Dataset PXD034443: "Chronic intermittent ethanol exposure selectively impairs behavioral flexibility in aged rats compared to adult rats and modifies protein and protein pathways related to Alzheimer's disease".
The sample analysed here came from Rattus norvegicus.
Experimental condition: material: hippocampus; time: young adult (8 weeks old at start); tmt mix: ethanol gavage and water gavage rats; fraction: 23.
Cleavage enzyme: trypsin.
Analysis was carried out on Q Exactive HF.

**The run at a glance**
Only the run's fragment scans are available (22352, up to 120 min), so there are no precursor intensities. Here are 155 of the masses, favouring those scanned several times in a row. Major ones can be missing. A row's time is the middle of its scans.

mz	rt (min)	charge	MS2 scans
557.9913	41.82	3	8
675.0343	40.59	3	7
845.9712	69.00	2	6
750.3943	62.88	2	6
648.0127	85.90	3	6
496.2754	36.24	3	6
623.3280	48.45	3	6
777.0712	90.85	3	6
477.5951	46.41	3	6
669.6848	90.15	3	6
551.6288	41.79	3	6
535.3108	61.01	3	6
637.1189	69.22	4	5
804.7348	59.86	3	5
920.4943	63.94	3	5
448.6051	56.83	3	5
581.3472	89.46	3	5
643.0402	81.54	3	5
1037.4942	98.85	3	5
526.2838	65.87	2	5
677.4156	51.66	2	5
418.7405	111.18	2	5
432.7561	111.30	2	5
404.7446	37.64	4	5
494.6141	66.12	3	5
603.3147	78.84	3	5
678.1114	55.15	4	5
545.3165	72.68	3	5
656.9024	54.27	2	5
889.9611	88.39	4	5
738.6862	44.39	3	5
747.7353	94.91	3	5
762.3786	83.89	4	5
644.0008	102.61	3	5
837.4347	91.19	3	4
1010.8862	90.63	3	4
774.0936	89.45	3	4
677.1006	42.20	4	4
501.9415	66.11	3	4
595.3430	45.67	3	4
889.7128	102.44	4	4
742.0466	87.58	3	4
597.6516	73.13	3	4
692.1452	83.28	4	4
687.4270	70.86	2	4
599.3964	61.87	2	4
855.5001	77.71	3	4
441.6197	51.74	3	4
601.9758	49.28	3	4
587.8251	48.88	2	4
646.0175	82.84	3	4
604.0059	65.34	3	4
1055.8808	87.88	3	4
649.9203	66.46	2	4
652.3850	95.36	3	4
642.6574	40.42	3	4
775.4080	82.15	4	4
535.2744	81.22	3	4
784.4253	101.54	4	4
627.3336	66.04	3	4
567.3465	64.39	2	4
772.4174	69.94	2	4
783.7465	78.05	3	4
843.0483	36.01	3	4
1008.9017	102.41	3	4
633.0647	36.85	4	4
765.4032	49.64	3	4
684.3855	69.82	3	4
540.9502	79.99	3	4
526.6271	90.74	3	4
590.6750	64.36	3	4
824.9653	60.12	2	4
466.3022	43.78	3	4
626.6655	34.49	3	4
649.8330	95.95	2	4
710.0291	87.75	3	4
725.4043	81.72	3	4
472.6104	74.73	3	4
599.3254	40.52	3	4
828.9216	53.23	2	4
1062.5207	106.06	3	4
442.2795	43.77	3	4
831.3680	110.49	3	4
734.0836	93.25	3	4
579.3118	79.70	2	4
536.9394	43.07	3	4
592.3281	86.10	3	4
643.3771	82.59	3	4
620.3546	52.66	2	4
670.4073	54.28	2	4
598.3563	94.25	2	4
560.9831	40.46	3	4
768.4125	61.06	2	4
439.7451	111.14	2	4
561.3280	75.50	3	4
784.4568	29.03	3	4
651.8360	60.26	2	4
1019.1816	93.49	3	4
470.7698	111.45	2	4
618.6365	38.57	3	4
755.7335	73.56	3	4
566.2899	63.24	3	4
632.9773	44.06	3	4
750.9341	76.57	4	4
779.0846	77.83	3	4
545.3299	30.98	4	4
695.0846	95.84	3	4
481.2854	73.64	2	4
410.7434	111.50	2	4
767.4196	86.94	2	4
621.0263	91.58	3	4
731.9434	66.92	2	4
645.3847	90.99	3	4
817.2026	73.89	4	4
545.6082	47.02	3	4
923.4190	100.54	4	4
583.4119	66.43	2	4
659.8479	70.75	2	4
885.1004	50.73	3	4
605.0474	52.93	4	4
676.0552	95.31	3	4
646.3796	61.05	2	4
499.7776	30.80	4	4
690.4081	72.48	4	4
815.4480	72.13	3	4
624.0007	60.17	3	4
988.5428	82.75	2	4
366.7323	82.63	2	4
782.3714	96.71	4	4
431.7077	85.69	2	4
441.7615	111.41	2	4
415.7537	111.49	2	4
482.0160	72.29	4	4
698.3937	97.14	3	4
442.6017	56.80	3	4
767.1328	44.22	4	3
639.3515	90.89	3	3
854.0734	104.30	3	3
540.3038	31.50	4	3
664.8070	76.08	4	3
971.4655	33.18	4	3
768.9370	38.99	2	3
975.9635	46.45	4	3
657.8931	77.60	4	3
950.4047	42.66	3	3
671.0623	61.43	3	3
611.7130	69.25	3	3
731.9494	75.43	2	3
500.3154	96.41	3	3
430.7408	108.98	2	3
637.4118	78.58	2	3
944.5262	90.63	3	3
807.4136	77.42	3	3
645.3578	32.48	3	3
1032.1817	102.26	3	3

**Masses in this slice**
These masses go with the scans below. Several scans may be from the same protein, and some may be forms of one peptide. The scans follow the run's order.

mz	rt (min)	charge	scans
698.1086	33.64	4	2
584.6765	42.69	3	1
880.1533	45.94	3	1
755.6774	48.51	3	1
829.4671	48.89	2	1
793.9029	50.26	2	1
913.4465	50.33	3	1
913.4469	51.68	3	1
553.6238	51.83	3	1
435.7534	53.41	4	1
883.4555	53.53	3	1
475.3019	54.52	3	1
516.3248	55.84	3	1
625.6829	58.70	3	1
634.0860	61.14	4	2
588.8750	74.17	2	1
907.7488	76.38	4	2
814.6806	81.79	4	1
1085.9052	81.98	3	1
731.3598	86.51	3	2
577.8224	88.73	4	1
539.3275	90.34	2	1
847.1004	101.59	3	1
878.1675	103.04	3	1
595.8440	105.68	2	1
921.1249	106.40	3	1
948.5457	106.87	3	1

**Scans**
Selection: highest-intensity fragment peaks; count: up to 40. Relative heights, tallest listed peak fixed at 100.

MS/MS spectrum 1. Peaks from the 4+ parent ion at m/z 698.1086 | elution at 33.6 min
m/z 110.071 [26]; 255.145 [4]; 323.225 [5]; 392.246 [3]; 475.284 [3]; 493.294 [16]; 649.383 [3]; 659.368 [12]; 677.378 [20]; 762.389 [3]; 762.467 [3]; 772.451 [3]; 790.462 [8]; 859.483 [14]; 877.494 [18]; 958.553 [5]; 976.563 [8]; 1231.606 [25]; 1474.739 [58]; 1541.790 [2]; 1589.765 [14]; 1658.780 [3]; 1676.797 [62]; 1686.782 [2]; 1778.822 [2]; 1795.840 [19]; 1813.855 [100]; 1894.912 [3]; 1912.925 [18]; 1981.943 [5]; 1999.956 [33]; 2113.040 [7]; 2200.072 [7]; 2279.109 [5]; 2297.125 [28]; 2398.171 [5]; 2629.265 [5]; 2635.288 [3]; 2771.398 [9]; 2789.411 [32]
Peptide call: [TMTpro]-STPSLSVHSDSRPPSSTYQQAPR
How sure: 0.99
Annotation: immonium H = 110.071; y2-NH3 = 255.145; b1 = 392.246; b2-H2O = 475.284; b2 = 493.294; a4 = 649.383; b4-H2O = 659.368; b4 = 677.378; y6 = 762.389; a5 = 762.467; b5-H2O = 772.451; b5 = 790.462; b6-H2O = 859.483; b6 = 877.494; b7-H2O = 958.553; b7 = 976.563; y11 = 1231.606; y13 = 1474.739; b12-NH3 = 1541.790; y14 = 1589.765; y15-H2O = 1658.780; y15 = 1676.797; y16-H2O = 1795.840; y16 = 1813.855; y17-H2O = 1894.912; y17 = 1912.925; y18-H2O = 1981.943; y18 = 1999.956; y19 = 2113.040; y20 = 2200.072; y21-H2O = 2279.109; y21 = 2297.125; y22 = 2398.171; prec = 2789.411

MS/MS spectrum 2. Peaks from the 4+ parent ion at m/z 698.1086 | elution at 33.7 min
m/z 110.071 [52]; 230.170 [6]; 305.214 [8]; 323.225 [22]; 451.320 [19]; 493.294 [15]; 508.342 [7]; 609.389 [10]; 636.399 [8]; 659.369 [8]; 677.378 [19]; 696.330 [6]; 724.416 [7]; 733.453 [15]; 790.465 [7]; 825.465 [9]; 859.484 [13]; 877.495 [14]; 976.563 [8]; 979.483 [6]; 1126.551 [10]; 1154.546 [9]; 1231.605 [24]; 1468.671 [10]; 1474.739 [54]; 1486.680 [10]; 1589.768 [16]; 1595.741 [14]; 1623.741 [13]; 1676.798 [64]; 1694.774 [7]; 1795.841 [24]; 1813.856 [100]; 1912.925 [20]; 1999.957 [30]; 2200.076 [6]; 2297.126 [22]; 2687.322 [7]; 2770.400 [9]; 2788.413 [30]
Same precursor as scan 1 and at about the same time. Recurring here: scan 1's y13, y14, y15, y16, y17, y18, y20 and y21.
Peptide call: [TMTpro]-STPSLSVHSDSRPPSSTYQQAPR
How sure: 0.90
Annotation: immonium H = 110.071; tag ion = 305.214; b2 = 493.294; b4-H2O = 659.369; b4 = 677.378; b5 = 790.465; b6-H2O = 859.484; b6 = 877.495; b7 = 976.563; y11 = 1231.605; y13 = 1474.739; y14 = 1589.768; y15 = 1676.798; y16-H2O = 1795.841; y16 = 1813.856; y17 = 1912.925; y18 = 1999.957; y20 = 2200.076; y21 = 2297.126

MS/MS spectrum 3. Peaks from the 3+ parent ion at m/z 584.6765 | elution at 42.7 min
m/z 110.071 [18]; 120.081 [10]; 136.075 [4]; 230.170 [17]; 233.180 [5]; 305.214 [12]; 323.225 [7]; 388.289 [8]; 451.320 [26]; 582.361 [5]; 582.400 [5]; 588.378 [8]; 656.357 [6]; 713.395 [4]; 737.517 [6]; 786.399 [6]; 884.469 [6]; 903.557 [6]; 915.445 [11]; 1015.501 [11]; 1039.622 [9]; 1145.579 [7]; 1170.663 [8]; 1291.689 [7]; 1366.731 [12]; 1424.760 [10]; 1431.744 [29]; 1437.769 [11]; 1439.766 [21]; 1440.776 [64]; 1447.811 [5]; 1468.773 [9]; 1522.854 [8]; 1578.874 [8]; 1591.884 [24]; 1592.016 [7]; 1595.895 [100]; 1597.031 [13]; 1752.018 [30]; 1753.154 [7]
Peptide call: [TMTpro]-K[TMTpro]MGNMMK[TMTpro]
How sure: 0.90
Annotation: tag ion = 305.214; y1 = 451.320; y2 = 582.361; y3 = 713.395; b1 = 737.517; y5 = 884.469; y6 = 1015.501; b4 = 1039.622; b5 = 1170.663; prec = 1752.018

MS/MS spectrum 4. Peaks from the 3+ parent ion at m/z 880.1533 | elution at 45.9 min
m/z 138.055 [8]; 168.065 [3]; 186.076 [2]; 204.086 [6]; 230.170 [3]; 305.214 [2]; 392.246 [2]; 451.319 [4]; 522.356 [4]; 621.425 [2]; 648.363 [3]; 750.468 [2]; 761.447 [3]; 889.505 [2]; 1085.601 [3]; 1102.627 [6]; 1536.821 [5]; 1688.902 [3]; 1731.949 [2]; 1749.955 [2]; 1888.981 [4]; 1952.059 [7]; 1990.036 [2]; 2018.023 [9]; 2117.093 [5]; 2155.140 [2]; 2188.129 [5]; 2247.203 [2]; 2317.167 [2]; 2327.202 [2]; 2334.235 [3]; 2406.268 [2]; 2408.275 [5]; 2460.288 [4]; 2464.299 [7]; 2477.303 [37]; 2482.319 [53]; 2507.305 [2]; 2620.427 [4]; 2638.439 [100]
Peptide call: [TMTpro]-SQGAIQGRPPYAASAEEVAK[TMTpro]
How sure: 0.99
Annotation: tag ion = 305.214; b1 = 392.246; y1 = 451.319; y2 = 522.356; y3 = 621.425; b4 = 648.363; y4 = 750.468; b5 = 761.447; b6 = 889.505; b8-NH3 = 1085.601; b8 = 1102.627; y12 = 1536.821; b14 = 1688.902; y14 = 1749.955; b16 = 1888.981; a17 = 1990.036; b17 = 2018.023; b18 = 2117.093; b19 = 2188.129; y19 = 2247.203; prec = 2638.439

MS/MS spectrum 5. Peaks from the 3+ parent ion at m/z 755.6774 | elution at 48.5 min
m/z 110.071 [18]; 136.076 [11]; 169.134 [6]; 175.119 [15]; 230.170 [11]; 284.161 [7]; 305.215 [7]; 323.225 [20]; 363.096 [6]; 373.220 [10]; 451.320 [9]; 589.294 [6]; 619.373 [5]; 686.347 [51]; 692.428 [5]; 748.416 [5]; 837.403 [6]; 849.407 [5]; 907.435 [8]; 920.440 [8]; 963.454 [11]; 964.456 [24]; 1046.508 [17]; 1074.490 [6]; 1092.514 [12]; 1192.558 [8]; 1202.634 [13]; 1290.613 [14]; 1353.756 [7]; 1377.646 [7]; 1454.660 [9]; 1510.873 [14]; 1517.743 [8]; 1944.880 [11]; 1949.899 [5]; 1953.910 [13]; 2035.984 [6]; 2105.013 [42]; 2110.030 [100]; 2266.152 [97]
Peptide call: unknown

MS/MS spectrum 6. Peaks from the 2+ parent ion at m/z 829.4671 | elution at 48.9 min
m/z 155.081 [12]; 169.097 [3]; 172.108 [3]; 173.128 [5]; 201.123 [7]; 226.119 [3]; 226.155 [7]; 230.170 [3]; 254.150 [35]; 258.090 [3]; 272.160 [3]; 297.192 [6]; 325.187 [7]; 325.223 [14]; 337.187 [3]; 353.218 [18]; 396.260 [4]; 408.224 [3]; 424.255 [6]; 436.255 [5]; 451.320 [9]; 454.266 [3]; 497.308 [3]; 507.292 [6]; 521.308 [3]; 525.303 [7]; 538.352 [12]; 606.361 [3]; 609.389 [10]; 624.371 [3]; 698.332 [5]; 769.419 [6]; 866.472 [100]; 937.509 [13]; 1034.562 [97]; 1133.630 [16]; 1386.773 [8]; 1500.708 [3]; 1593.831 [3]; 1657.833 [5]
Peptide call: TVAPGVVPAPC[Carbamidomethyl]ASK[TMTpro]
How sure: 0.99
Annotation: int. PG = 155.081; int. AP = 169.097; a2 = 173.128; b2 = 201.123; int. APG = 226.119; b3-H2O = 254.150; int. PC[Carbamidomethyl] = 258.090; b3 = 272.160; int. VAPG = 325.187; int. PGVV = 353.218; b5-H2O = 408.224; y1 = 451.320; a6 = 497.308; b6-H2O = 507.292; int. PGVVPA = 521.308; b6 = 525.303; y2 = 538.352; b7-H2O = 606.361; y3 = 609.389; b7 = 624.371; y4 = 769.419; y5 = 866.472; y6 = 937.509; y7 = 1034.562; y8 = 1133.630; y11 = 1386.773

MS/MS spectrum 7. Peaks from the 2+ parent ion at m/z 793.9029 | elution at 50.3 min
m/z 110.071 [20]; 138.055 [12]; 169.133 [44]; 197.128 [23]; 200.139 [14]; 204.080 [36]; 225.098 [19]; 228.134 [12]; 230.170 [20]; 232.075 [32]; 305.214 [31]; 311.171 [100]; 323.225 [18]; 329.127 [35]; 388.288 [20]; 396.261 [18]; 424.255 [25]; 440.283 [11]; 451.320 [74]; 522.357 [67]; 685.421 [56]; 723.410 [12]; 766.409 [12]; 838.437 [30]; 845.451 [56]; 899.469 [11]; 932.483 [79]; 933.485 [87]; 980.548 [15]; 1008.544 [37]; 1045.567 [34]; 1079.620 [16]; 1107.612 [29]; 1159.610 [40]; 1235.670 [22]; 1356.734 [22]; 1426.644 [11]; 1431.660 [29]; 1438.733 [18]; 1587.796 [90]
Peptide call: C[Carbamidomethyl]APVNISC[Carbamidomethyl]YAK[TMTpro]
How sure: 0.99
Annotation: a2 = 204.080; b2 = 232.075; tag ion = 305.214; int. PVN = 311.171; b3 = 329.127; int. PVNI = 424.255; y1 = 451.320; y2 = 522.357; y3 = 685.421; y4 = 845.451; y5 = 932.483; y5 M+1 = 933.485; y6 = 1045.567; y7 = 1159.610

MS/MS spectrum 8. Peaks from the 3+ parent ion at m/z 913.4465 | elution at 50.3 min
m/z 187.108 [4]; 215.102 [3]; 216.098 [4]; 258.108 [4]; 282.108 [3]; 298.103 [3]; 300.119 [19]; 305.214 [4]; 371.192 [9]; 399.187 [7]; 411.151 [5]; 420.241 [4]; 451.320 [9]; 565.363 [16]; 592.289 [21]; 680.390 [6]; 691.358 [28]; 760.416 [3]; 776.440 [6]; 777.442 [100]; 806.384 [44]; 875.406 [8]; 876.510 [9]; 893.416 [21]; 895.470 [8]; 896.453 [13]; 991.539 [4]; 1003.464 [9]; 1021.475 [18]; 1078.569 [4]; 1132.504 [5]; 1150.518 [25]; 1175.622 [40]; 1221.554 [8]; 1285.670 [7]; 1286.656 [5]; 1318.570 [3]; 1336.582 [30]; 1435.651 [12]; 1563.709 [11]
Peptide call: [TMTpro]-N[Deamidated]GDVDSQEADVQPSDVPDNK[TMTpro]
How sure: 0.99
Annotation: int. DV-CO = 187.108; int. DV = 215.102; int. SQ = 216.098; int. QE = 258.108; int. PSD-H2O = 282.108; int. PSD = 300.119; tag ion = 305.214; int. PSDV = 399.187; b1 = 420.241; y1 = 451.320; y2 = 565.363; b3 = 592.289; y3 = 680.390; b4 = 691.358; y4-NH3 = 760.416; y4 = 777.442; b5 = 806.384; b6-H2O = 875.406; y5 = 876.510; b6 = 893.416; y6 = 991.539; b7-H2O = 1003.464; b7 = 1021.475; y7 = 1078.569; b8-H2O = 1132.504; b8 = 1150.518; y8 = 1175.622; b9 = 1221.554; y9-H2O = 1285.670; y9-NH3 = 1286.656; b10-H2O = 1318.570; b10 = 1336.582; b11 = 1435.651; b12 = 1563.709

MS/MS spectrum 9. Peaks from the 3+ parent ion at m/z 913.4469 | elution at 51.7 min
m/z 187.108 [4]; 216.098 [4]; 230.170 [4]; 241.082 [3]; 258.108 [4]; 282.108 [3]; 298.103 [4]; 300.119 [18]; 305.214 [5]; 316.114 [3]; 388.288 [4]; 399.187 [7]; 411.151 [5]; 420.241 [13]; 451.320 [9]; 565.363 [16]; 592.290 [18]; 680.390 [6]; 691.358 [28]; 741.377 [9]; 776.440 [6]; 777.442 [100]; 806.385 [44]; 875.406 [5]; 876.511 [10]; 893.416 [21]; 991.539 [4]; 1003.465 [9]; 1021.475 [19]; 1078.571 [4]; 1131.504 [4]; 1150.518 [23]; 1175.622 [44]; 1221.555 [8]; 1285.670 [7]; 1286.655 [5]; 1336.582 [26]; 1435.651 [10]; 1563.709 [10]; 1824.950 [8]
Same precursor as scan 8. The peaks in common include scan 8's y1, y2, y3, y4, y5, y6, y7 and y8.
Peptide call: [TMTpro]-N[Deamidated]GDVDSQEADVQPSDVPDNK[TMTpro]
How sure: 0.99
Annotation: int. SQ = 216.098; int. QE = 258.108; int. PSD-H2O = 282.108; int. EAD-H2O = 298.103; int. PSD = 300.119; tag ion = 305.214; int. EAD = 316.114; int. PSDV = 399.187; b1 = 420.241; y1 = 451.320; y2 = 565.363; b3 = 592.290; y3 = 680.390; b4 = 691.358; y4 = 777.442; b5 = 806.385; b6-H2O = 875.406; y5 = 876.511; b6 = 893.416; y6 = 991.539; b7-H2O = 1003.465; b7 = 1021.475; y7 = 1078.571; b8 = 1150.518; y8 = 1175.622; b9 = 1221.555; y9-H2O = 1285.670; y9-NH3 = 1286.655; b10 = 1336.582; b11 = 1435.651; b12 = 1563.709

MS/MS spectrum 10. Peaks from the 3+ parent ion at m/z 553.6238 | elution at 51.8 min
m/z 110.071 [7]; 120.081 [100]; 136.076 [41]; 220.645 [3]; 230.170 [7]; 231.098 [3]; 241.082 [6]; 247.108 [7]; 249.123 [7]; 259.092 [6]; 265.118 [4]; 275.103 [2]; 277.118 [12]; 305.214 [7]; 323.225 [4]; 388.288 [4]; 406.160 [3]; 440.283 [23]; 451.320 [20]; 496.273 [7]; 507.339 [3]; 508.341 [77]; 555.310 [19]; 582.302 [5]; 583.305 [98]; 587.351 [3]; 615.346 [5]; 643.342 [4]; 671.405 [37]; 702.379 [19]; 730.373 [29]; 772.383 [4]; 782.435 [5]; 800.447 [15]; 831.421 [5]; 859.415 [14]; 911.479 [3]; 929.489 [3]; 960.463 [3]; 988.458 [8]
Peptide call: [TMTpro]-DYFEEYGK[TMTpro]
How sure: 0.99
Annotation: immonium F = 120.081; immonium Y = 136.076; int. EE-CO = 231.098; int. EE-H2O = 241.082; int. FE-CO = 249.123; int. EE = 259.092; int. FE = 277.118; tag ion = 305.214; int. FEE = 406.160; y1 = 451.320; y2 = 508.341; a2 = 555.310; b2 = 583.305; y3 = 671.405; a3 = 702.379; b3 = 730.373; y4-H2O = 782.435; y4 = 800.447; a4 = 831.421; b4 = 859.415; y5-H2O = 911.479; y5 = 929.489; a5 = 960.463; b5 = 988.458

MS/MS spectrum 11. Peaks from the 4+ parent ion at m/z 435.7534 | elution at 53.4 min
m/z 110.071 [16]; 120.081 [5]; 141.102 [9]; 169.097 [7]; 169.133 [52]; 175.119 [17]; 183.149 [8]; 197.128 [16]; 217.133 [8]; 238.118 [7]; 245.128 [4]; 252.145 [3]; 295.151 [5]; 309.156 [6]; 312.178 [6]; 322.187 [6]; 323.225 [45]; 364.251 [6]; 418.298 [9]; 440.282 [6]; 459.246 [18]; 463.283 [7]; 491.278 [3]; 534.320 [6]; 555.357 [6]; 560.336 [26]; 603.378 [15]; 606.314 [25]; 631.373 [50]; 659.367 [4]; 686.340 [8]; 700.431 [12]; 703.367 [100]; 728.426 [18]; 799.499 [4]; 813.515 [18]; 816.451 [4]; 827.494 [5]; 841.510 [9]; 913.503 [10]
Peptide call: [TMTpro]-PVPASAPIPFFHR
How sure: 0.99
Annotation: immonium H = 110.071; immonium F = 120.081; y1 = 175.119; y2-NH3 = 295.151; y2 = 312.178; y3 = 459.246; y4 = 606.314; y5-NH3 = 686.340; y5 = 703.367; a6 = 799.499; y6 = 816.451; b6 = 827.494; y7 = 913.503

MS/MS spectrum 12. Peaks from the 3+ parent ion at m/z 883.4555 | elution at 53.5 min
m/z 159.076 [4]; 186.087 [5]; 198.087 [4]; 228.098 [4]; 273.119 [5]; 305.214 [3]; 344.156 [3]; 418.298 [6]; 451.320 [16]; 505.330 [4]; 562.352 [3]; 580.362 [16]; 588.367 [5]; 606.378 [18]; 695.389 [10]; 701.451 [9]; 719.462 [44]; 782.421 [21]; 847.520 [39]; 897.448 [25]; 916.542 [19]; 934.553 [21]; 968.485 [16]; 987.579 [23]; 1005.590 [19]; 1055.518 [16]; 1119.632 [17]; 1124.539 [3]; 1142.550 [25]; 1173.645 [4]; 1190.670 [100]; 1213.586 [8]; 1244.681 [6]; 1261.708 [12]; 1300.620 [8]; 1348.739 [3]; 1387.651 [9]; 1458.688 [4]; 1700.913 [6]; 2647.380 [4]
Peptide call: [TMTpro]-LSTIQSANAASSASSADSDEK[TMTpro]
How sure: 0.99
Annotation: int. SA = 159.076; int. AN = 186.087; int. SAN = 273.119; tag ion = 305.214; int. SANA = 344.156; b1 = 418.298; y1 = 451.320; b2 = 505.330; y2-H2O = 562.352; y2 = 580.362; b3-H2O = 588.367; b3 = 606.378; y3 = 695.389; b4-H2O = 701.451; b4 = 719.462; y4 = 782.421; b5 = 847.520; y5 = 897.448; b6-H2O = 916.542; b6 = 934.553; y6 = 968.485; b7-H2O = 987.579; b7 = 1005.590; y7 = 1055.518; b8 = 1119.632; y8-H2O = 1124.539; y8 = 1142.550; b9-NH3 = 1173.645; b9 = 1190.670; y9 = 1213.586; b10-NH3 = 1244.681; b10 = 1261.708; y10 = 1300.620; b11 = 1348.739; y11 = 1387.651; y12 = 1458.688

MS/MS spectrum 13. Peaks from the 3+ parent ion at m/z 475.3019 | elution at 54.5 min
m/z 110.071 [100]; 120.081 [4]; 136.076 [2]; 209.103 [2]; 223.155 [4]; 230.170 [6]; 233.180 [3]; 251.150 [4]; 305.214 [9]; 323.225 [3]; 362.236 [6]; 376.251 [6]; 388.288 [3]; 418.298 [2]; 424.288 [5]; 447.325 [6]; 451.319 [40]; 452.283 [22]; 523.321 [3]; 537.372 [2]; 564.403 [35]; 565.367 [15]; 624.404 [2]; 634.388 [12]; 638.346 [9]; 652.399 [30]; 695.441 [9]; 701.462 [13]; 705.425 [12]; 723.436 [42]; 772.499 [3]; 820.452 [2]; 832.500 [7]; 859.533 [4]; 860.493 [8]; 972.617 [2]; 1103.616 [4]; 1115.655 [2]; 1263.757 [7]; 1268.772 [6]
Peptide call: [TMTpro]-FLSAHLK[TMTpro]
How sure: 0.99
Annotation: immonium H = 110.071; immonium F = 120.081; int. AH = 209.103; int. HL-CO = 223.155; int. HL = 251.150; tag ion = 305.214; a1 = 424.288; y1 = 451.319; b1 = 452.283; a2 = 537.372; y2 = 564.403; b2 = 565.367; a3 = 624.404; b3-H2O = 634.388; b3 = 652.399; a4 = 695.441; y3 = 701.462; b4-H2O = 705.425; b4 = 723.436; y4 = 772.499; a5 = 832.500; y5 = 859.533; b5 = 860.493; y6 = 972.617

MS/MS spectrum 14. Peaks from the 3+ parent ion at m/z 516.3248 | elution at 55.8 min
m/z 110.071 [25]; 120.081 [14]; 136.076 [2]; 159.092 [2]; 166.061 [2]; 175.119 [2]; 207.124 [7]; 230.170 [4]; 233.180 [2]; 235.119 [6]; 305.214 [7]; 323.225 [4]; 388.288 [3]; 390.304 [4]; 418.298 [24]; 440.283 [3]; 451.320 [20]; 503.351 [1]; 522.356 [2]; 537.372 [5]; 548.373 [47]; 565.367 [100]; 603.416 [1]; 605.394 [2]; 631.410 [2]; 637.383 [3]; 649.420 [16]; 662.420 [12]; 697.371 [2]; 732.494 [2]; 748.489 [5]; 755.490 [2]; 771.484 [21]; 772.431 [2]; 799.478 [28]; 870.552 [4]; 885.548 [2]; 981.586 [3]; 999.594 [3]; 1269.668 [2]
Peptide call: [TMTpro]-LFPHVTPK[TMTpro]
How sure: 0.99
Annotation: immonium H = 110.071; immonium F = 120.081; int. PH-CO = 207.124; int. PH = 235.119; tag ion = 305.214; a1 = 390.304; b1 = 418.298; y1 = 451.320; a2 = 537.372; y2 = 548.373; b2 = 565.367; y3-H2O = 631.410; y3 = 649.420; b3 = 662.420; y4 = 748.489; a4 = 771.484; b4 = 799.478; y5 = 885.548; b6-H2O = 981.586; b6 = 999.594

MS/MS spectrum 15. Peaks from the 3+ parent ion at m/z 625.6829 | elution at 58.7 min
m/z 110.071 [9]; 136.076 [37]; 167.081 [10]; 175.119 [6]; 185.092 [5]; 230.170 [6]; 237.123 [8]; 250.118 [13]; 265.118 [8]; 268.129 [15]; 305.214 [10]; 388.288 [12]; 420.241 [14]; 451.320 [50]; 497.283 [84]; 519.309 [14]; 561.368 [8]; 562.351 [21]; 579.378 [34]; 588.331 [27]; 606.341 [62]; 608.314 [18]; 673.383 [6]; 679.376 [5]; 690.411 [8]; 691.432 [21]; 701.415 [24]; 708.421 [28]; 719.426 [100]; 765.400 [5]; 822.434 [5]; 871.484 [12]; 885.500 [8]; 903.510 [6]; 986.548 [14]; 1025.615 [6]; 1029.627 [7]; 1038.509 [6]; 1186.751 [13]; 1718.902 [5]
Peptide call: [TMTpro]-DVSLPSTYEQK[TMTpro]
How sure: 0.99
Annotation: immonium Y = 136.076; int. PS-H2O = 167.081; int. PS = 185.092; int. TY-CO = 237.123; int. TY = 265.118; tag ion = 305.214; b1 = 420.241; y1 = 451.320; b2 = 519.309; y2-H2O = 561.368; y2-NH3 = 562.351; y2 = 579.378; b3-H2O = 588.331; b3 = 606.341; y3-H2O = 690.411; a4 = 691.432; b4-H2O = 701.415; y3 = 708.421; b4 = 719.426; y4 = 871.484; b6-H2O = 885.500; b6 = 903.510; b7-H2O = 986.548

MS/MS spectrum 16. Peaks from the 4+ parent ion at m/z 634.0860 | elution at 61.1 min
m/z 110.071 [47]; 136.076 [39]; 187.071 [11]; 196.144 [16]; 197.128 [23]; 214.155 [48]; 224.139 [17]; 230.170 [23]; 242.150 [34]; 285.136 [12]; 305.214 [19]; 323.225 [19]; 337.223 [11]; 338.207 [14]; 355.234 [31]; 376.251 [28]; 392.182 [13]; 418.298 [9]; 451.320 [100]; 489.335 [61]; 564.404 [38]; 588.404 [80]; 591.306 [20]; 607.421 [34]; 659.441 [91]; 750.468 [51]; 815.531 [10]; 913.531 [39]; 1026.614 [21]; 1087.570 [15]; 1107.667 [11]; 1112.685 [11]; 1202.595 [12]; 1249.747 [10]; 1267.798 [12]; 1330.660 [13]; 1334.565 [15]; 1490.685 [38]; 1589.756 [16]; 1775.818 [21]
Peptide call: [TMTpro]-ALVAVGEVC[Carbamidomethyl]QDYDSDK[TMTpro]R
How sure: 0.99
Annotation: immonium Y = 136.076; int. GE = 187.071; tag ion = 305.214; b1 = 376.251; b2 = 489.335; b3 = 588.404; y2 = 607.421; b4 = 659.441; b6 = 815.531; y6 = 1087.570; y7 = 1202.595; y8 = 1330.660; y9 = 1490.685; y10 = 1589.756; y12 = 1775.818

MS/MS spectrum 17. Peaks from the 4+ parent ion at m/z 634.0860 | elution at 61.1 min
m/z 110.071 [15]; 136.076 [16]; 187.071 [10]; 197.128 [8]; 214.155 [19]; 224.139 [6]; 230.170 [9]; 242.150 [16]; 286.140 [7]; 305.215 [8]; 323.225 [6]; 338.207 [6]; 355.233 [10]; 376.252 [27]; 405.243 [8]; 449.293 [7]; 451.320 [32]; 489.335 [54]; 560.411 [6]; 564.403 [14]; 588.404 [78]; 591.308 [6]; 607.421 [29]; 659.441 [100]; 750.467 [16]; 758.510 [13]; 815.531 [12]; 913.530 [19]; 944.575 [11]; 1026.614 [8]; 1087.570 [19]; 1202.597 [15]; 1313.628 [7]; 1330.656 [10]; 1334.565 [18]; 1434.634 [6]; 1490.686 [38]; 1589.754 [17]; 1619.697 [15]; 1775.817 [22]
The same precursor as scan 16 and at about the same time. Shared peaks include scan 16's b6, y2, y6, y7, y8, y9, y10 and y12.
Peptide call: [TMTpro]-ALVAVGEVC[Carbamidomethyl]QDYDSDK[TMTpro]R
How sure: 0.99
Annotation: immonium Y = 136.076; int. GE = 187.071; int. VGE = 286.140; tag ion = 305.215; b1 = 376.252; y4++ = 405.243; b2 = 489.335; a3 = 560.411; b3 = 588.404; y2 = 607.421; b4 = 659.441; b5 = 758.510; b6 = 815.531; b7 = 944.575; y6 = 1087.570; y7 = 1202.597; y8-NH3 = 1313.628; y8 = 1330.656; y9 = 1490.686; y10 = 1589.754; y12 = 1775.817

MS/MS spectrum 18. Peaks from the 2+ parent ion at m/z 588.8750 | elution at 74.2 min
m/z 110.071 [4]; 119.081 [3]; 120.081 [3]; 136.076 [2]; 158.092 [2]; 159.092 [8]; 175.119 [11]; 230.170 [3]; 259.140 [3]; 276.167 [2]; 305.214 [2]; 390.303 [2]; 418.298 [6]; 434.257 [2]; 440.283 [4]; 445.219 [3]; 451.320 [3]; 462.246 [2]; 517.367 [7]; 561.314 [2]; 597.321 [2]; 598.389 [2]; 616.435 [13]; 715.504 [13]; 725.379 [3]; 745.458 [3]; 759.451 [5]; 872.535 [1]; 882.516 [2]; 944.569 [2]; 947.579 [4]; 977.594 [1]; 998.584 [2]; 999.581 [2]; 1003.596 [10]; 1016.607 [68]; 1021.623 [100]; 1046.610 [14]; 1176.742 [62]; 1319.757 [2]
Peptide call: [TMTpro]-LVVVWTR
How sure: 0.99
Annotation: y1-NH3 = 158.092; immonium W = 159.092; y1 = 175.119; y2-NH3 = 259.140; y2 = 276.167; tag ion = 305.214; a1 = 390.303; b1 = 418.298; y3-NH3 = 445.219; y3 = 462.246; b2 = 517.367; y4 = 561.314; b3 = 616.435; b4 = 715.504; y6 = 759.451; prec = 1176.742

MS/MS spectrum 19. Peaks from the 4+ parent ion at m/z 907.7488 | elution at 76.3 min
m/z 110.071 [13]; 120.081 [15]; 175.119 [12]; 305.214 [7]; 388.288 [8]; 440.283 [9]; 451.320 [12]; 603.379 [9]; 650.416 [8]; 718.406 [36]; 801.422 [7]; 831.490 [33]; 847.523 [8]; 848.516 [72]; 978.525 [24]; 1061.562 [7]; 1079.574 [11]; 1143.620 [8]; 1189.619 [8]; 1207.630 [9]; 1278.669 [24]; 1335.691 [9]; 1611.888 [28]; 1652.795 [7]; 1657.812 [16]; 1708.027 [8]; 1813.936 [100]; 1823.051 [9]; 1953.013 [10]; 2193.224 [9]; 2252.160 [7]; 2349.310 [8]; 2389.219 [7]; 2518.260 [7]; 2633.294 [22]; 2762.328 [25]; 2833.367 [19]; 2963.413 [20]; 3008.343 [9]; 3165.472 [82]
Peptide call: [TMTpro]-NIADLM[Oxidation]TQAGVEELDAENK[TMTpro]IPTAQK[TMTpro]
How sure: 0.99
Annotation: tag ion = 305.214; y1 = 451.320; b3 = 603.379; y3 = 650.416; b4 = 718.406; b5 = 831.490; y5 = 848.516; b6 = 978.525; b7-H2O = 1061.562; b7 = 1079.574; b8-H2O = 1189.619; b8 = 1207.630; b9 = 1278.669; b10 = 1335.691; y10 = 1708.027; y11 = 1823.051

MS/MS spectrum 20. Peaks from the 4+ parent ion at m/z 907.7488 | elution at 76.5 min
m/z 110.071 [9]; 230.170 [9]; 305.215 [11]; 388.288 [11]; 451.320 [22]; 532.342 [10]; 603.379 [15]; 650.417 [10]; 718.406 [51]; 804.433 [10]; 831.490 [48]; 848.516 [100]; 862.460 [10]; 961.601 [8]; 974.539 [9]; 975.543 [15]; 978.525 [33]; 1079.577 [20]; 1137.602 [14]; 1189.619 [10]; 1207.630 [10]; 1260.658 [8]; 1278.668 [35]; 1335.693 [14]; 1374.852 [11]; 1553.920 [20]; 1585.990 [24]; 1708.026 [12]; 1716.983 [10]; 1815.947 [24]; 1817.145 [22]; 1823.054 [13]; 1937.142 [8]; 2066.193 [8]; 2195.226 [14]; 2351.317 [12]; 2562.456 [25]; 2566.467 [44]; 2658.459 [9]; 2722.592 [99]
The same precursor as scan 19 and at about the same time. Shared peaks include that scan's b8, b9, b10, y1, y3, y5, y10 and y11.
Peptide call: [TMTpro]-NIADLM[Oxidation]TQAGVEELDAENK[TMTpro]IPTAQK[TMTpro]
How sure: 0.99
Annotation: tag ion = 305.215; y1 = 451.320; b2 = 532.342; b3 = 603.379; y3 = 650.417; b4 = 718.406; b5 = 831.490; y5 = 848.516; y6 = 961.601; b6 = 978.525; b7 = 1079.577; b8-H2O = 1189.619; b8 = 1207.630; b9-H2O = 1260.658; b9 = 1278.668; b10 = 1335.693; y10 = 1708.026; y11 = 1823.054

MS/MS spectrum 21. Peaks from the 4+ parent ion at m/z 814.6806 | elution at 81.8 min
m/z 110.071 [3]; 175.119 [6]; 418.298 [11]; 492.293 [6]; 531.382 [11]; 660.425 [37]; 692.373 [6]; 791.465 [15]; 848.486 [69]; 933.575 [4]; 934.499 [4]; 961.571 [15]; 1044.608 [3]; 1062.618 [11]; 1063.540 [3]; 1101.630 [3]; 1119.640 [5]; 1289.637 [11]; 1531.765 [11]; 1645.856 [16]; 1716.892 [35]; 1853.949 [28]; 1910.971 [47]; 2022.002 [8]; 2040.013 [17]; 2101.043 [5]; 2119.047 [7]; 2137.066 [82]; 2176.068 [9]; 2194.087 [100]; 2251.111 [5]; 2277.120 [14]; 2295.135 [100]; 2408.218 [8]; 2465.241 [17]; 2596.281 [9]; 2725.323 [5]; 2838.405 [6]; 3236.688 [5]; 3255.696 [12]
Peptide call: [TMTpro]-ILEMGITGPEGHALSRPEELEAEAVFR
How sure: 0.99
Annotation: immonium H = 110.071; y1 = 175.119; b1 = 418.298; y4 = 492.293; b2 = 531.382; b3 = 660.425; y6 = 692.373; b4 = 791.465; b5 = 848.486; a6 = 933.575; y8 = 934.499; b6 = 961.571; b7-H2O = 1044.608; b7 = 1062.618; y9 = 1063.540; b8-H2O = 1101.630; b8 = 1119.640; y11 = 1289.637; y14 = 1645.856; y15 = 1716.892; y16 = 1853.949; y17 = 1910.971; y18-H2O = 2022.002; y18 = 2040.013; y19-H2O = 2119.047; y19 = 2137.066; y20-H2O = 2176.068; y20 = 2194.087; y21-H2O = 2277.120; y21 = 2295.135; y22 = 2408.218; y23 = 2465.241; y24 = 2596.281; y25 = 2725.323; y26 = 2838.405; prec = 3255.696

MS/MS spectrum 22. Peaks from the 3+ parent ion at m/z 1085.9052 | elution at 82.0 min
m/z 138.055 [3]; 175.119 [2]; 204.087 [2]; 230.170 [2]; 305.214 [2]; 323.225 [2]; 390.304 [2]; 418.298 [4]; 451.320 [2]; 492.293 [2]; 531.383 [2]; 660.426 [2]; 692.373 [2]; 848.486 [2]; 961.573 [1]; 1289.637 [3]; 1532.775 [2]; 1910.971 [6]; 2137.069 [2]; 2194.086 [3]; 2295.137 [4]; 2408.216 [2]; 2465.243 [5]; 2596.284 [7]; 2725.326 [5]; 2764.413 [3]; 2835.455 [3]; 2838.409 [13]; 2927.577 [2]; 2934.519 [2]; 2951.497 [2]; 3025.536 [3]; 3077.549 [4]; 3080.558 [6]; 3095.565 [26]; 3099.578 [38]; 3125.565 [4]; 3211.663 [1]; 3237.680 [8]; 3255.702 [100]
Same neutral mass as scan 21, at another charge and at about the same time. The peaks in common include that scan's y19, y20, y21, y22, y23, y24, y25 and y26.
Peptide call: [TMTpro]-ILEMGITGPEGHALSRPEELEAEAVFR
How sure: 0.99
Annotation: y1 = 175.119; tag ion = 305.214; a1 = 390.304; b1 = 418.298; y4 = 492.293; b2 = 531.383; b3 = 660.426; y6 = 692.373; b5 = 848.486; b6 = 961.573; y11 = 1289.637; y13 = 1532.775; y17 = 1910.971; y19 = 2137.069; y20 = 2194.086; y21 = 2295.137; y22 = 2408.216; y23 = 2465.243; y24 = 2596.284; y25 = 2725.326; b23 = 2764.413; b24 = 2835.455; y26 = 2838.409; b25 = 2934.519; prec = 3255.702

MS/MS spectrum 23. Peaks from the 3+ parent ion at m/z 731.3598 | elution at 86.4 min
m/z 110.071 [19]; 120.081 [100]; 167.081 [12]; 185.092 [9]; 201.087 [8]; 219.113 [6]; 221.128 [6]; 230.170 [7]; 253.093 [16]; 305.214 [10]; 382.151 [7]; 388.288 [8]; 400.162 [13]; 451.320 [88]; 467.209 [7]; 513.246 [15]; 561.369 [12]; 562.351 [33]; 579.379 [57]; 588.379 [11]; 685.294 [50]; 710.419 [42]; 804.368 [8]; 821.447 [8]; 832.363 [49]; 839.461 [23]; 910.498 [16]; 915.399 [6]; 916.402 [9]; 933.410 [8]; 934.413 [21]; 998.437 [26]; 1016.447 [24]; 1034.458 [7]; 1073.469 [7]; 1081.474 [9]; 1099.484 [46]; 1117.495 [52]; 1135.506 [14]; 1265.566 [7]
Peptide call: HDFIGDFTTTFAEMQK[TMTpro]
How sure: 0.99
Annotation: immonium H = 110.071; immonium F = 120.081; int. AE = 201.087; int. FA = 219.113; b2 = 253.093; tag ion = 305.214; b3-H2O = 382.151; b3 = 400.162; y1 = 451.320; b8++ = 467.209; b4 = 513.246; y2-H2O = 561.369; y2-NH3 = 562.351; y2 = 579.379; b6 = 685.294; y3 = 710.419; a7 = 804.368; y4-H2O = 821.447; b7 = 832.363; y4 = 839.461; y5 = 910.498; b8-H2O = 915.399; b8 = 933.410; b9-H2O = 1016.447; b9 = 1034.458; b10-H2O = 1117.495; b10 = 1135.506

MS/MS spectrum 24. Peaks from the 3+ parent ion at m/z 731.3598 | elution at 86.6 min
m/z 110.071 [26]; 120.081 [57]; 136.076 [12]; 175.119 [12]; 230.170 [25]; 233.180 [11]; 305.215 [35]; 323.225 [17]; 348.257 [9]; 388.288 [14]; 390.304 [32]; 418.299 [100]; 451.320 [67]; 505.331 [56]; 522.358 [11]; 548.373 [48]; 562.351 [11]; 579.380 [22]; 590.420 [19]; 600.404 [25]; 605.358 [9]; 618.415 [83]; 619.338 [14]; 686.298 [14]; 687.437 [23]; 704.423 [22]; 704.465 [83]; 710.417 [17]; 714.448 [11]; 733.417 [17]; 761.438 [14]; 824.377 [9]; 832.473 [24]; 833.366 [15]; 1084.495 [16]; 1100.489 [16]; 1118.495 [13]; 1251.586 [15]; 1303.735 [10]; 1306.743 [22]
Same precursor as scan 23 and at about the same time. The peaks in common include that scan's y1, y2 and y3.
Peptide call: HDFIGDFTTTFAEMQK[TMTpro]
How sure: 0.60
Annotation: immonium H = 110.071; immonium F = 120.081; tag ion = 305.215; y1 = 451.320; y2-NH3 = 562.351; y2 = 579.380; y3 = 710.417

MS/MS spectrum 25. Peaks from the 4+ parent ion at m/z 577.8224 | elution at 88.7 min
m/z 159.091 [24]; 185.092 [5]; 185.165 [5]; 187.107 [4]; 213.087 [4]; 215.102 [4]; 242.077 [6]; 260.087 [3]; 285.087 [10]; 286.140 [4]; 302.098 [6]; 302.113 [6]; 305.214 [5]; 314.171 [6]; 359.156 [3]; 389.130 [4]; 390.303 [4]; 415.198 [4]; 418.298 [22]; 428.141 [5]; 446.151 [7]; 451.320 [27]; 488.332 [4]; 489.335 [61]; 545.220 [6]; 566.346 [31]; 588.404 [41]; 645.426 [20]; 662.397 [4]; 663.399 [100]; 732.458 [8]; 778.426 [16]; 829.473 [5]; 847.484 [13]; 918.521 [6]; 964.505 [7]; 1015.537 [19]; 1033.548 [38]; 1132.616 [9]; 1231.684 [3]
Peptide call: [TMTpro]-IAVGSDADVVIWDPDK[TMTpro]
How sure: 0.99
Annotation: immonium W = 159.091; int. DP-CO = 185.092; int. DV-CO = 187.107; int. DP = 213.087; int. DV = 215.102; int. GSD-H2O = 242.077; int. GSD = 260.087; int. ADV = 286.140; int. DAD = 302.098; int. WD = 302.113; tag ion = 305.214; int. DVV = 314.171; int. VGSD = 359.156; int. SDAD = 389.130; a1 = 390.303; int. IWD = 415.198; b1 = 418.298; y1 = 451.320; b2 = 489.335; y2 = 566.346; b3 = 588.404; b4 = 645.426; y3 = 663.399; b5 = 732.458; y4 = 778.426; b6-H2O = 829.473; b6 = 847.484; b7 = 918.521; y5 = 964.505; b8-H2O = 1015.537; b8 = 1033.548; b9 = 1132.616; b10 = 1231.684

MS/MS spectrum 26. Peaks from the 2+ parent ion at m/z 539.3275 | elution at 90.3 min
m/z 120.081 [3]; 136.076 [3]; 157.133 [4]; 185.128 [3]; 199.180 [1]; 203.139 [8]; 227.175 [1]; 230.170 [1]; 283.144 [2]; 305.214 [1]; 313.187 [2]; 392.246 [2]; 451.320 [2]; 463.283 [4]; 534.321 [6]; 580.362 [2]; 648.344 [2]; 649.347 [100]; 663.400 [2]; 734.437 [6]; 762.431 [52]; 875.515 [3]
Peptide call: [TMTpro]-SAADIIAL
How sure: 0.99
Annotation: y2-H2O = 185.128; int. II-CO = 199.180; y2 = 203.139; int. II = 227.175; tag ion = 305.214; b1 = 392.246; b2 = 463.283; b3 = 534.321; b4 = 649.347; a5 = 734.437; b5 = 762.431; b6 = 875.515

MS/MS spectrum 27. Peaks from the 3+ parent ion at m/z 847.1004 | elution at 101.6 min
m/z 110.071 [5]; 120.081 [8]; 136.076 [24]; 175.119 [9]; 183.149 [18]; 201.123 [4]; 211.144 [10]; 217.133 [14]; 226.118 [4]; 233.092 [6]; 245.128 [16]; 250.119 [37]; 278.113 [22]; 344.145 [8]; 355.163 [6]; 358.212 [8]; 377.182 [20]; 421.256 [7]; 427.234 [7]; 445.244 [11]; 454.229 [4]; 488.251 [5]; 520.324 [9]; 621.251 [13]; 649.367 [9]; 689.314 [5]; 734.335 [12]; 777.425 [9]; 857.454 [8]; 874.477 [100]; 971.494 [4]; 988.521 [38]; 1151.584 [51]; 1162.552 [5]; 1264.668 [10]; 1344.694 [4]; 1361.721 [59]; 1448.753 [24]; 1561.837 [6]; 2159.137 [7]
Peptide call: NYVEDIPFLSPIYNPQEVFVR
How sure: 0.99
Annotation: immonium F = 120.081; immonium Y = 136.076; y1 = 175.119; int. IP-CO = 183.149; int. LS = 201.123; int. IP = 211.144; int. PF-CO = 217.133; int. PQ = 226.118; int. PF = 245.128; a2 = 250.119; b2 = 278.113; int. VED = 344.145; int. PQE = 355.163; int. IPF = 358.212; b3 = 377.182; y3 = 421.256; int. PFLS = 445.244; int. PQEV = 454.229; int. PIYN = 488.251; y4 = 520.324; b5 = 621.251; y5 = 649.367; b6 = 734.335; y6 = 777.425; y7-NH3 = 857.454; y7 = 874.477; y8-NH3 = 971.494; y8 = 988.521; y9 = 1151.584; y10 = 1264.668; y11-NH3 = 1344.694; y11 = 1361.721; y12 = 1448.753; y13 = 1561.837

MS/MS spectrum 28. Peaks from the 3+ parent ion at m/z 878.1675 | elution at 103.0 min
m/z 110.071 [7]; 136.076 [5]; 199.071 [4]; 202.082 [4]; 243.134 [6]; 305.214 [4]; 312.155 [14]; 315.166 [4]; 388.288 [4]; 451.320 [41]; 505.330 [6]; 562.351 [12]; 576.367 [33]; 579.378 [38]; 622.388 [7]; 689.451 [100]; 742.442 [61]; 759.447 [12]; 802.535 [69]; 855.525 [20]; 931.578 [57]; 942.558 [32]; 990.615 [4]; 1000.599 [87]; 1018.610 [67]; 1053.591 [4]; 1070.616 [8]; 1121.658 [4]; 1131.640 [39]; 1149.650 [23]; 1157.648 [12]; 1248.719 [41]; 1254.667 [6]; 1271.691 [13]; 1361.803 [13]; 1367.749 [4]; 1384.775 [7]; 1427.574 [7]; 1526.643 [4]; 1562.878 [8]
Peptide call: [TMTpro]-SLAILESMVLNSQSLYQK[TMTpro]
How sure: 0.99
Annotation: immonium Y = 136.076; int. NS = 202.082; int. LE = 243.134; tag ion = 305.214; int. LNS = 315.166; y1 = 451.320; b2 = 505.330; y2-NH3 = 562.351; b3 = 576.367; y2 = 579.378; b4 = 689.451; y3 = 742.442; b5 = 802.535; y4 = 855.525; b6 = 931.578; y5 = 942.558; a7 = 990.615; b7-H2O = 1000.599; b7 = 1018.610; y6-NH3 = 1053.591; y6 = 1070.616; a8 = 1121.658; b8-H2O = 1131.640; b8 = 1149.650; y7 = 1157.648; b9 = 1248.719; y8-NH3 = 1254.667; y8 = 1271.691; b10 = 1361.803; y9-NH3 = 1367.749; y9 = 1384.775; b12 = 1562.878
Likely interfering peptide: [TMTpro]-AFVHWYVGEGMEEGEFSEAR (3+, m/z 878.75): b3 = 622.388; b4 = 759.447; y13 = 1427.574; y14 = 1526.643

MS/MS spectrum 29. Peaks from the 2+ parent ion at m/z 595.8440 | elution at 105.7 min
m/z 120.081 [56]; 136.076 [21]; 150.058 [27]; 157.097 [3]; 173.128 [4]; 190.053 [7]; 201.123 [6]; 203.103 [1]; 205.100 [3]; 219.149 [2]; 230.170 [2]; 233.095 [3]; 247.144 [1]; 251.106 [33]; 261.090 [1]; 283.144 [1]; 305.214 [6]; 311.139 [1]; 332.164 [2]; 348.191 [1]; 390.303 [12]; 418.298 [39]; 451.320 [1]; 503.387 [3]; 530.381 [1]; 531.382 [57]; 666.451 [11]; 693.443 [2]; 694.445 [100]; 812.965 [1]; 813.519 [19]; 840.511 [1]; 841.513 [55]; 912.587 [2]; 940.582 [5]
Peptide call: [TMTpro]-IIYFVTM
How sure: 0.99
Annotation: immonium F = 120.081; immonium Y = 136.076; y1 = 150.058; int. VT-CO = 173.128; int. VT = 201.123; int. FV-CO = 219.149; y2-H2O = 233.095; int. FV = 247.144; y2 = 251.106; int. YF-CO = 283.144; tag ion = 305.214; int. YF = 311.139; y3-H2O = 332.164; int. FVT = 348.191; a1 = 390.303; b1 = 418.298; a2 = 503.387; b2 = 531.382; a3 = 666.451; b3 = 694.445; a4 = 813.519; b4 = 841.513; a5 = 912.587; b5 = 940.582

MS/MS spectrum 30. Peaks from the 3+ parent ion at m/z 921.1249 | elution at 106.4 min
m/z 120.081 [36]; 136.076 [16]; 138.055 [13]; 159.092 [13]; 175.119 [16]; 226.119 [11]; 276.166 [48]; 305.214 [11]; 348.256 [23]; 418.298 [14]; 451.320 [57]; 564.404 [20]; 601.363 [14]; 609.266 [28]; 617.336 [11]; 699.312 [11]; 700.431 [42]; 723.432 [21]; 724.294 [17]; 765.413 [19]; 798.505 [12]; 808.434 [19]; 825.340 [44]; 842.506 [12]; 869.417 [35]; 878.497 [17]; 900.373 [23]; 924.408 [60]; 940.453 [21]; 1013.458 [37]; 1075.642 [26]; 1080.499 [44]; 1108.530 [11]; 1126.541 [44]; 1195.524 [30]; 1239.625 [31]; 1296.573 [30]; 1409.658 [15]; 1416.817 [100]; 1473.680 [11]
Peptide call: TGEASQYYILLILTDGVVTDMSDTR
How sure: 0.99
Annotation: immonium Y = 136.076; y1 = 175.119; y2 = 276.166; y5 = 609.266; y6 = 724.294; y7 = 825.340; b8 = 900.373; y8 = 924.408; b9 = 1013.458; y10 = 1080.499; b10-H2O = 1108.530; b10 = 1126.541; y11 = 1195.524; b11 = 1239.625; y12 = 1296.573; y13 = 1409.658

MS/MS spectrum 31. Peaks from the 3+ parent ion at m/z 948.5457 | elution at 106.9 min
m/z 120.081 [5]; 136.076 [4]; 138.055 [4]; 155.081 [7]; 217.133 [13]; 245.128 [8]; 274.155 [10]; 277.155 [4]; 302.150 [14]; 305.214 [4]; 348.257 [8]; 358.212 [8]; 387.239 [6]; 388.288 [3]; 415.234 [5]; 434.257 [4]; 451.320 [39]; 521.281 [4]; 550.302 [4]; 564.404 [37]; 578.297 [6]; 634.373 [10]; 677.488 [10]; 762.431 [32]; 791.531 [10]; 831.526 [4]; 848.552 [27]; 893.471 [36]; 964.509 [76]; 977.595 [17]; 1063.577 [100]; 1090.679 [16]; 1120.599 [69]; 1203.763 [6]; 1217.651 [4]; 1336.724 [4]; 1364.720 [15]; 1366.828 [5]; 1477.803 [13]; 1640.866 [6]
Peptide call: [TMTpro]-ESIQMAVGPFLYILEGNLLK[TMTpro]
How sure: 0.99
Annotation: immonium F = 120.081; immonium Y = 136.076; int. GP = 155.081; int. PF-CO = 217.133; int. PF = 245.128; int. LY = 277.155; int. GPF = 302.150; tag ion = 305.214; int. PFL = 358.212; int. GPFL = 415.234; b1 = 434.257; y1 = 451.320; y2 = 564.404; b3 = 634.373; y3 = 677.488; b4 = 762.431; y4 = 791.531; y5-NH3 = 831.526; y5 = 848.552; b5 = 893.471; b6 = 964.509; y6 = 977.595; b7 = 1063.577; y7 = 1090.679; b8 = 1120.599; y8 = 1203.763; b9 = 1217.651; a10 = 1336.724; b10 = 1364.720; y9 = 1366.828; b11 = 1477.803; b12 = 1640.866

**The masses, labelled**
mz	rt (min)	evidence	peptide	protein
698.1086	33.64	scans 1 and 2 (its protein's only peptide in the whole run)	[TMTpro]-STPSLSVHSDSRPPSSTYQQAPR	Ablim2 (rests on one peptide)
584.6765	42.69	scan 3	[TMTpro]-K[TMTpro]MGNMMK[TMTpro]	Mt-nd5
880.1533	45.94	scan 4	[TMTpro]-SQGAIQGRPPYAASAEEVAK[TMTpro]	Fam120a
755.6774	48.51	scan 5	unassigned	-
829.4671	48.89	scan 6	TVAPGVVPAPC[Carbamidomethyl]ASK[TMTpro]	Cpne7
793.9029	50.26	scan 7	C[Carbamidomethyl]APVNISC[Carbamidomethyl]YAK[TMTpro]	Slc44a1
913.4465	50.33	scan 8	[TMTpro]-N[Deamidated]GDVDSQEADVQPSDVPDNK[TMTpro]	Arhgap21
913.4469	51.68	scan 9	[TMTpro]-N[Deamidated]GDVDSQEADVQPSDVPDNK[TMTpro]	Arhgap21
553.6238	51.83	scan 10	[TMTpro]-DYFEEYGK[TMTpro]	Hnrnpa2b1
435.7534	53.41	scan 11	[TMTpro]-PVPASAPIPFFHR	Slc44a1
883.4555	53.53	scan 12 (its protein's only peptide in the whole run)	[TMTpro]-LSTIQSANAASSASSADSDEK[TMTpro]	Trpc4 (rests on one peptide)
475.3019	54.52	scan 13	[TMTpro]-FLSAHLK[TMTpro]	Arhgap21
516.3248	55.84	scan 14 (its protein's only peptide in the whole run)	[TMTpro]-LFPHVTPK[TMTpro]	Cert1 (rests on one peptide)
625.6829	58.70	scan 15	[TMTpro]-DVSLPSTYEQK[TMTpro]	Ehbp1
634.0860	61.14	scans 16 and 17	[TMTpro]-ALVAVGEVC[Carbamidomethyl]QDYDSDK[TMTpro]R	Cpne7
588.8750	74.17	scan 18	[TMTpro]-LVVVWTR	Ehbp1
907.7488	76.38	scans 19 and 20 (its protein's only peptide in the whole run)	[TMTpro]-NIADLM[Oxidation]TQAGVEELDAENK[TMTpro]IPTAQK[TMTpro]	Hsbp1 (rests on one peptide)
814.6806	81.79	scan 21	[TMTpro]-ILEMGITGPEGHALSRPEELEAEAVFR	Crmp1
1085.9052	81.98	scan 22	[TMTpro]-ILEMGITGPEGHALSRPEELEAEAVFR	Crmp1
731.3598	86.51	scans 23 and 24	HDFIGDFTTTFAEMQK[TMTpro]	Cpne7
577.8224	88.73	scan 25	[TMTpro]-IAVGSDADVVIWDPDK[TMTpro]	Crmp1
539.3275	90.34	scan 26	[TMTpro]-SAADIIAL	Crmp1
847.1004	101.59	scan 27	NYVEDIPFLSPIYNPQEVFVR	Acp6
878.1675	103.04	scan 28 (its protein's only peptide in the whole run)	[TMTpro]-SLAILESMVLNSQSLYQK[TMTpro]	Elmo2 (rests on one peptide)
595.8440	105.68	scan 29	[TMTpro]-IIYFVTM	Mt-nd5
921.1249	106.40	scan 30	TGEASQYYILLILTDGVVTDMSDTR	Cpne7
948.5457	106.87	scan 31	[TMTpro]-ESIQMAVGPFLYILEGNLLK[TMTpro]	Acp6

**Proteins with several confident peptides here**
- Scans 3 and 29: 2 peptides of NADH-ubiquinone oxidoreductase chain 5 (Mt-nd5, P11661). These scans cover residues 357-363 and 425-431 of its 609 residues.
- Scans 6, 16, 17, 23 and 30: 4 peptides of Copine-7 (Cpne7, H1UBN0). These scans cover residues 8-21, 237-252, 339-355 and 428-452 of its 556 residues. Scan 24 may belong here too.
- Scans 7 and 11: 2 peptides of Choline transporter-like protein 1 (Slc44a1, Q8VII6). These scans cover residues 162-185 of its 656 residues.
- Scans 8, 9 and 13: 2 peptides of Rho GTPase-activating protein 21 (Arhgap21, A0A8I6GDA1). These scans cover residues 716-735 and 1308-1314 of its 1981 residues.
- Scans 15 and 18: 2 peptides of EH domain binding protein 1 (Ehbp1, F1LVX2). These scans cover residues 40-46 and 711-721 of its 1227 residues.
- Scans 21, 22, 25 and 26: 3 peptides of Dihydropyrimidinase-related protein 1 (Crmp1, Q62950). These scans cover residues 212-238, 259-266 and 401-416 of its 572 residues.
- Scans 27 and 31: 2 peptides of Lysophosphatidic acid phosphatase type 6 (Acp6, F6Q1U6). These scans cover residues 130-150 and 282-301 of its 413 residues.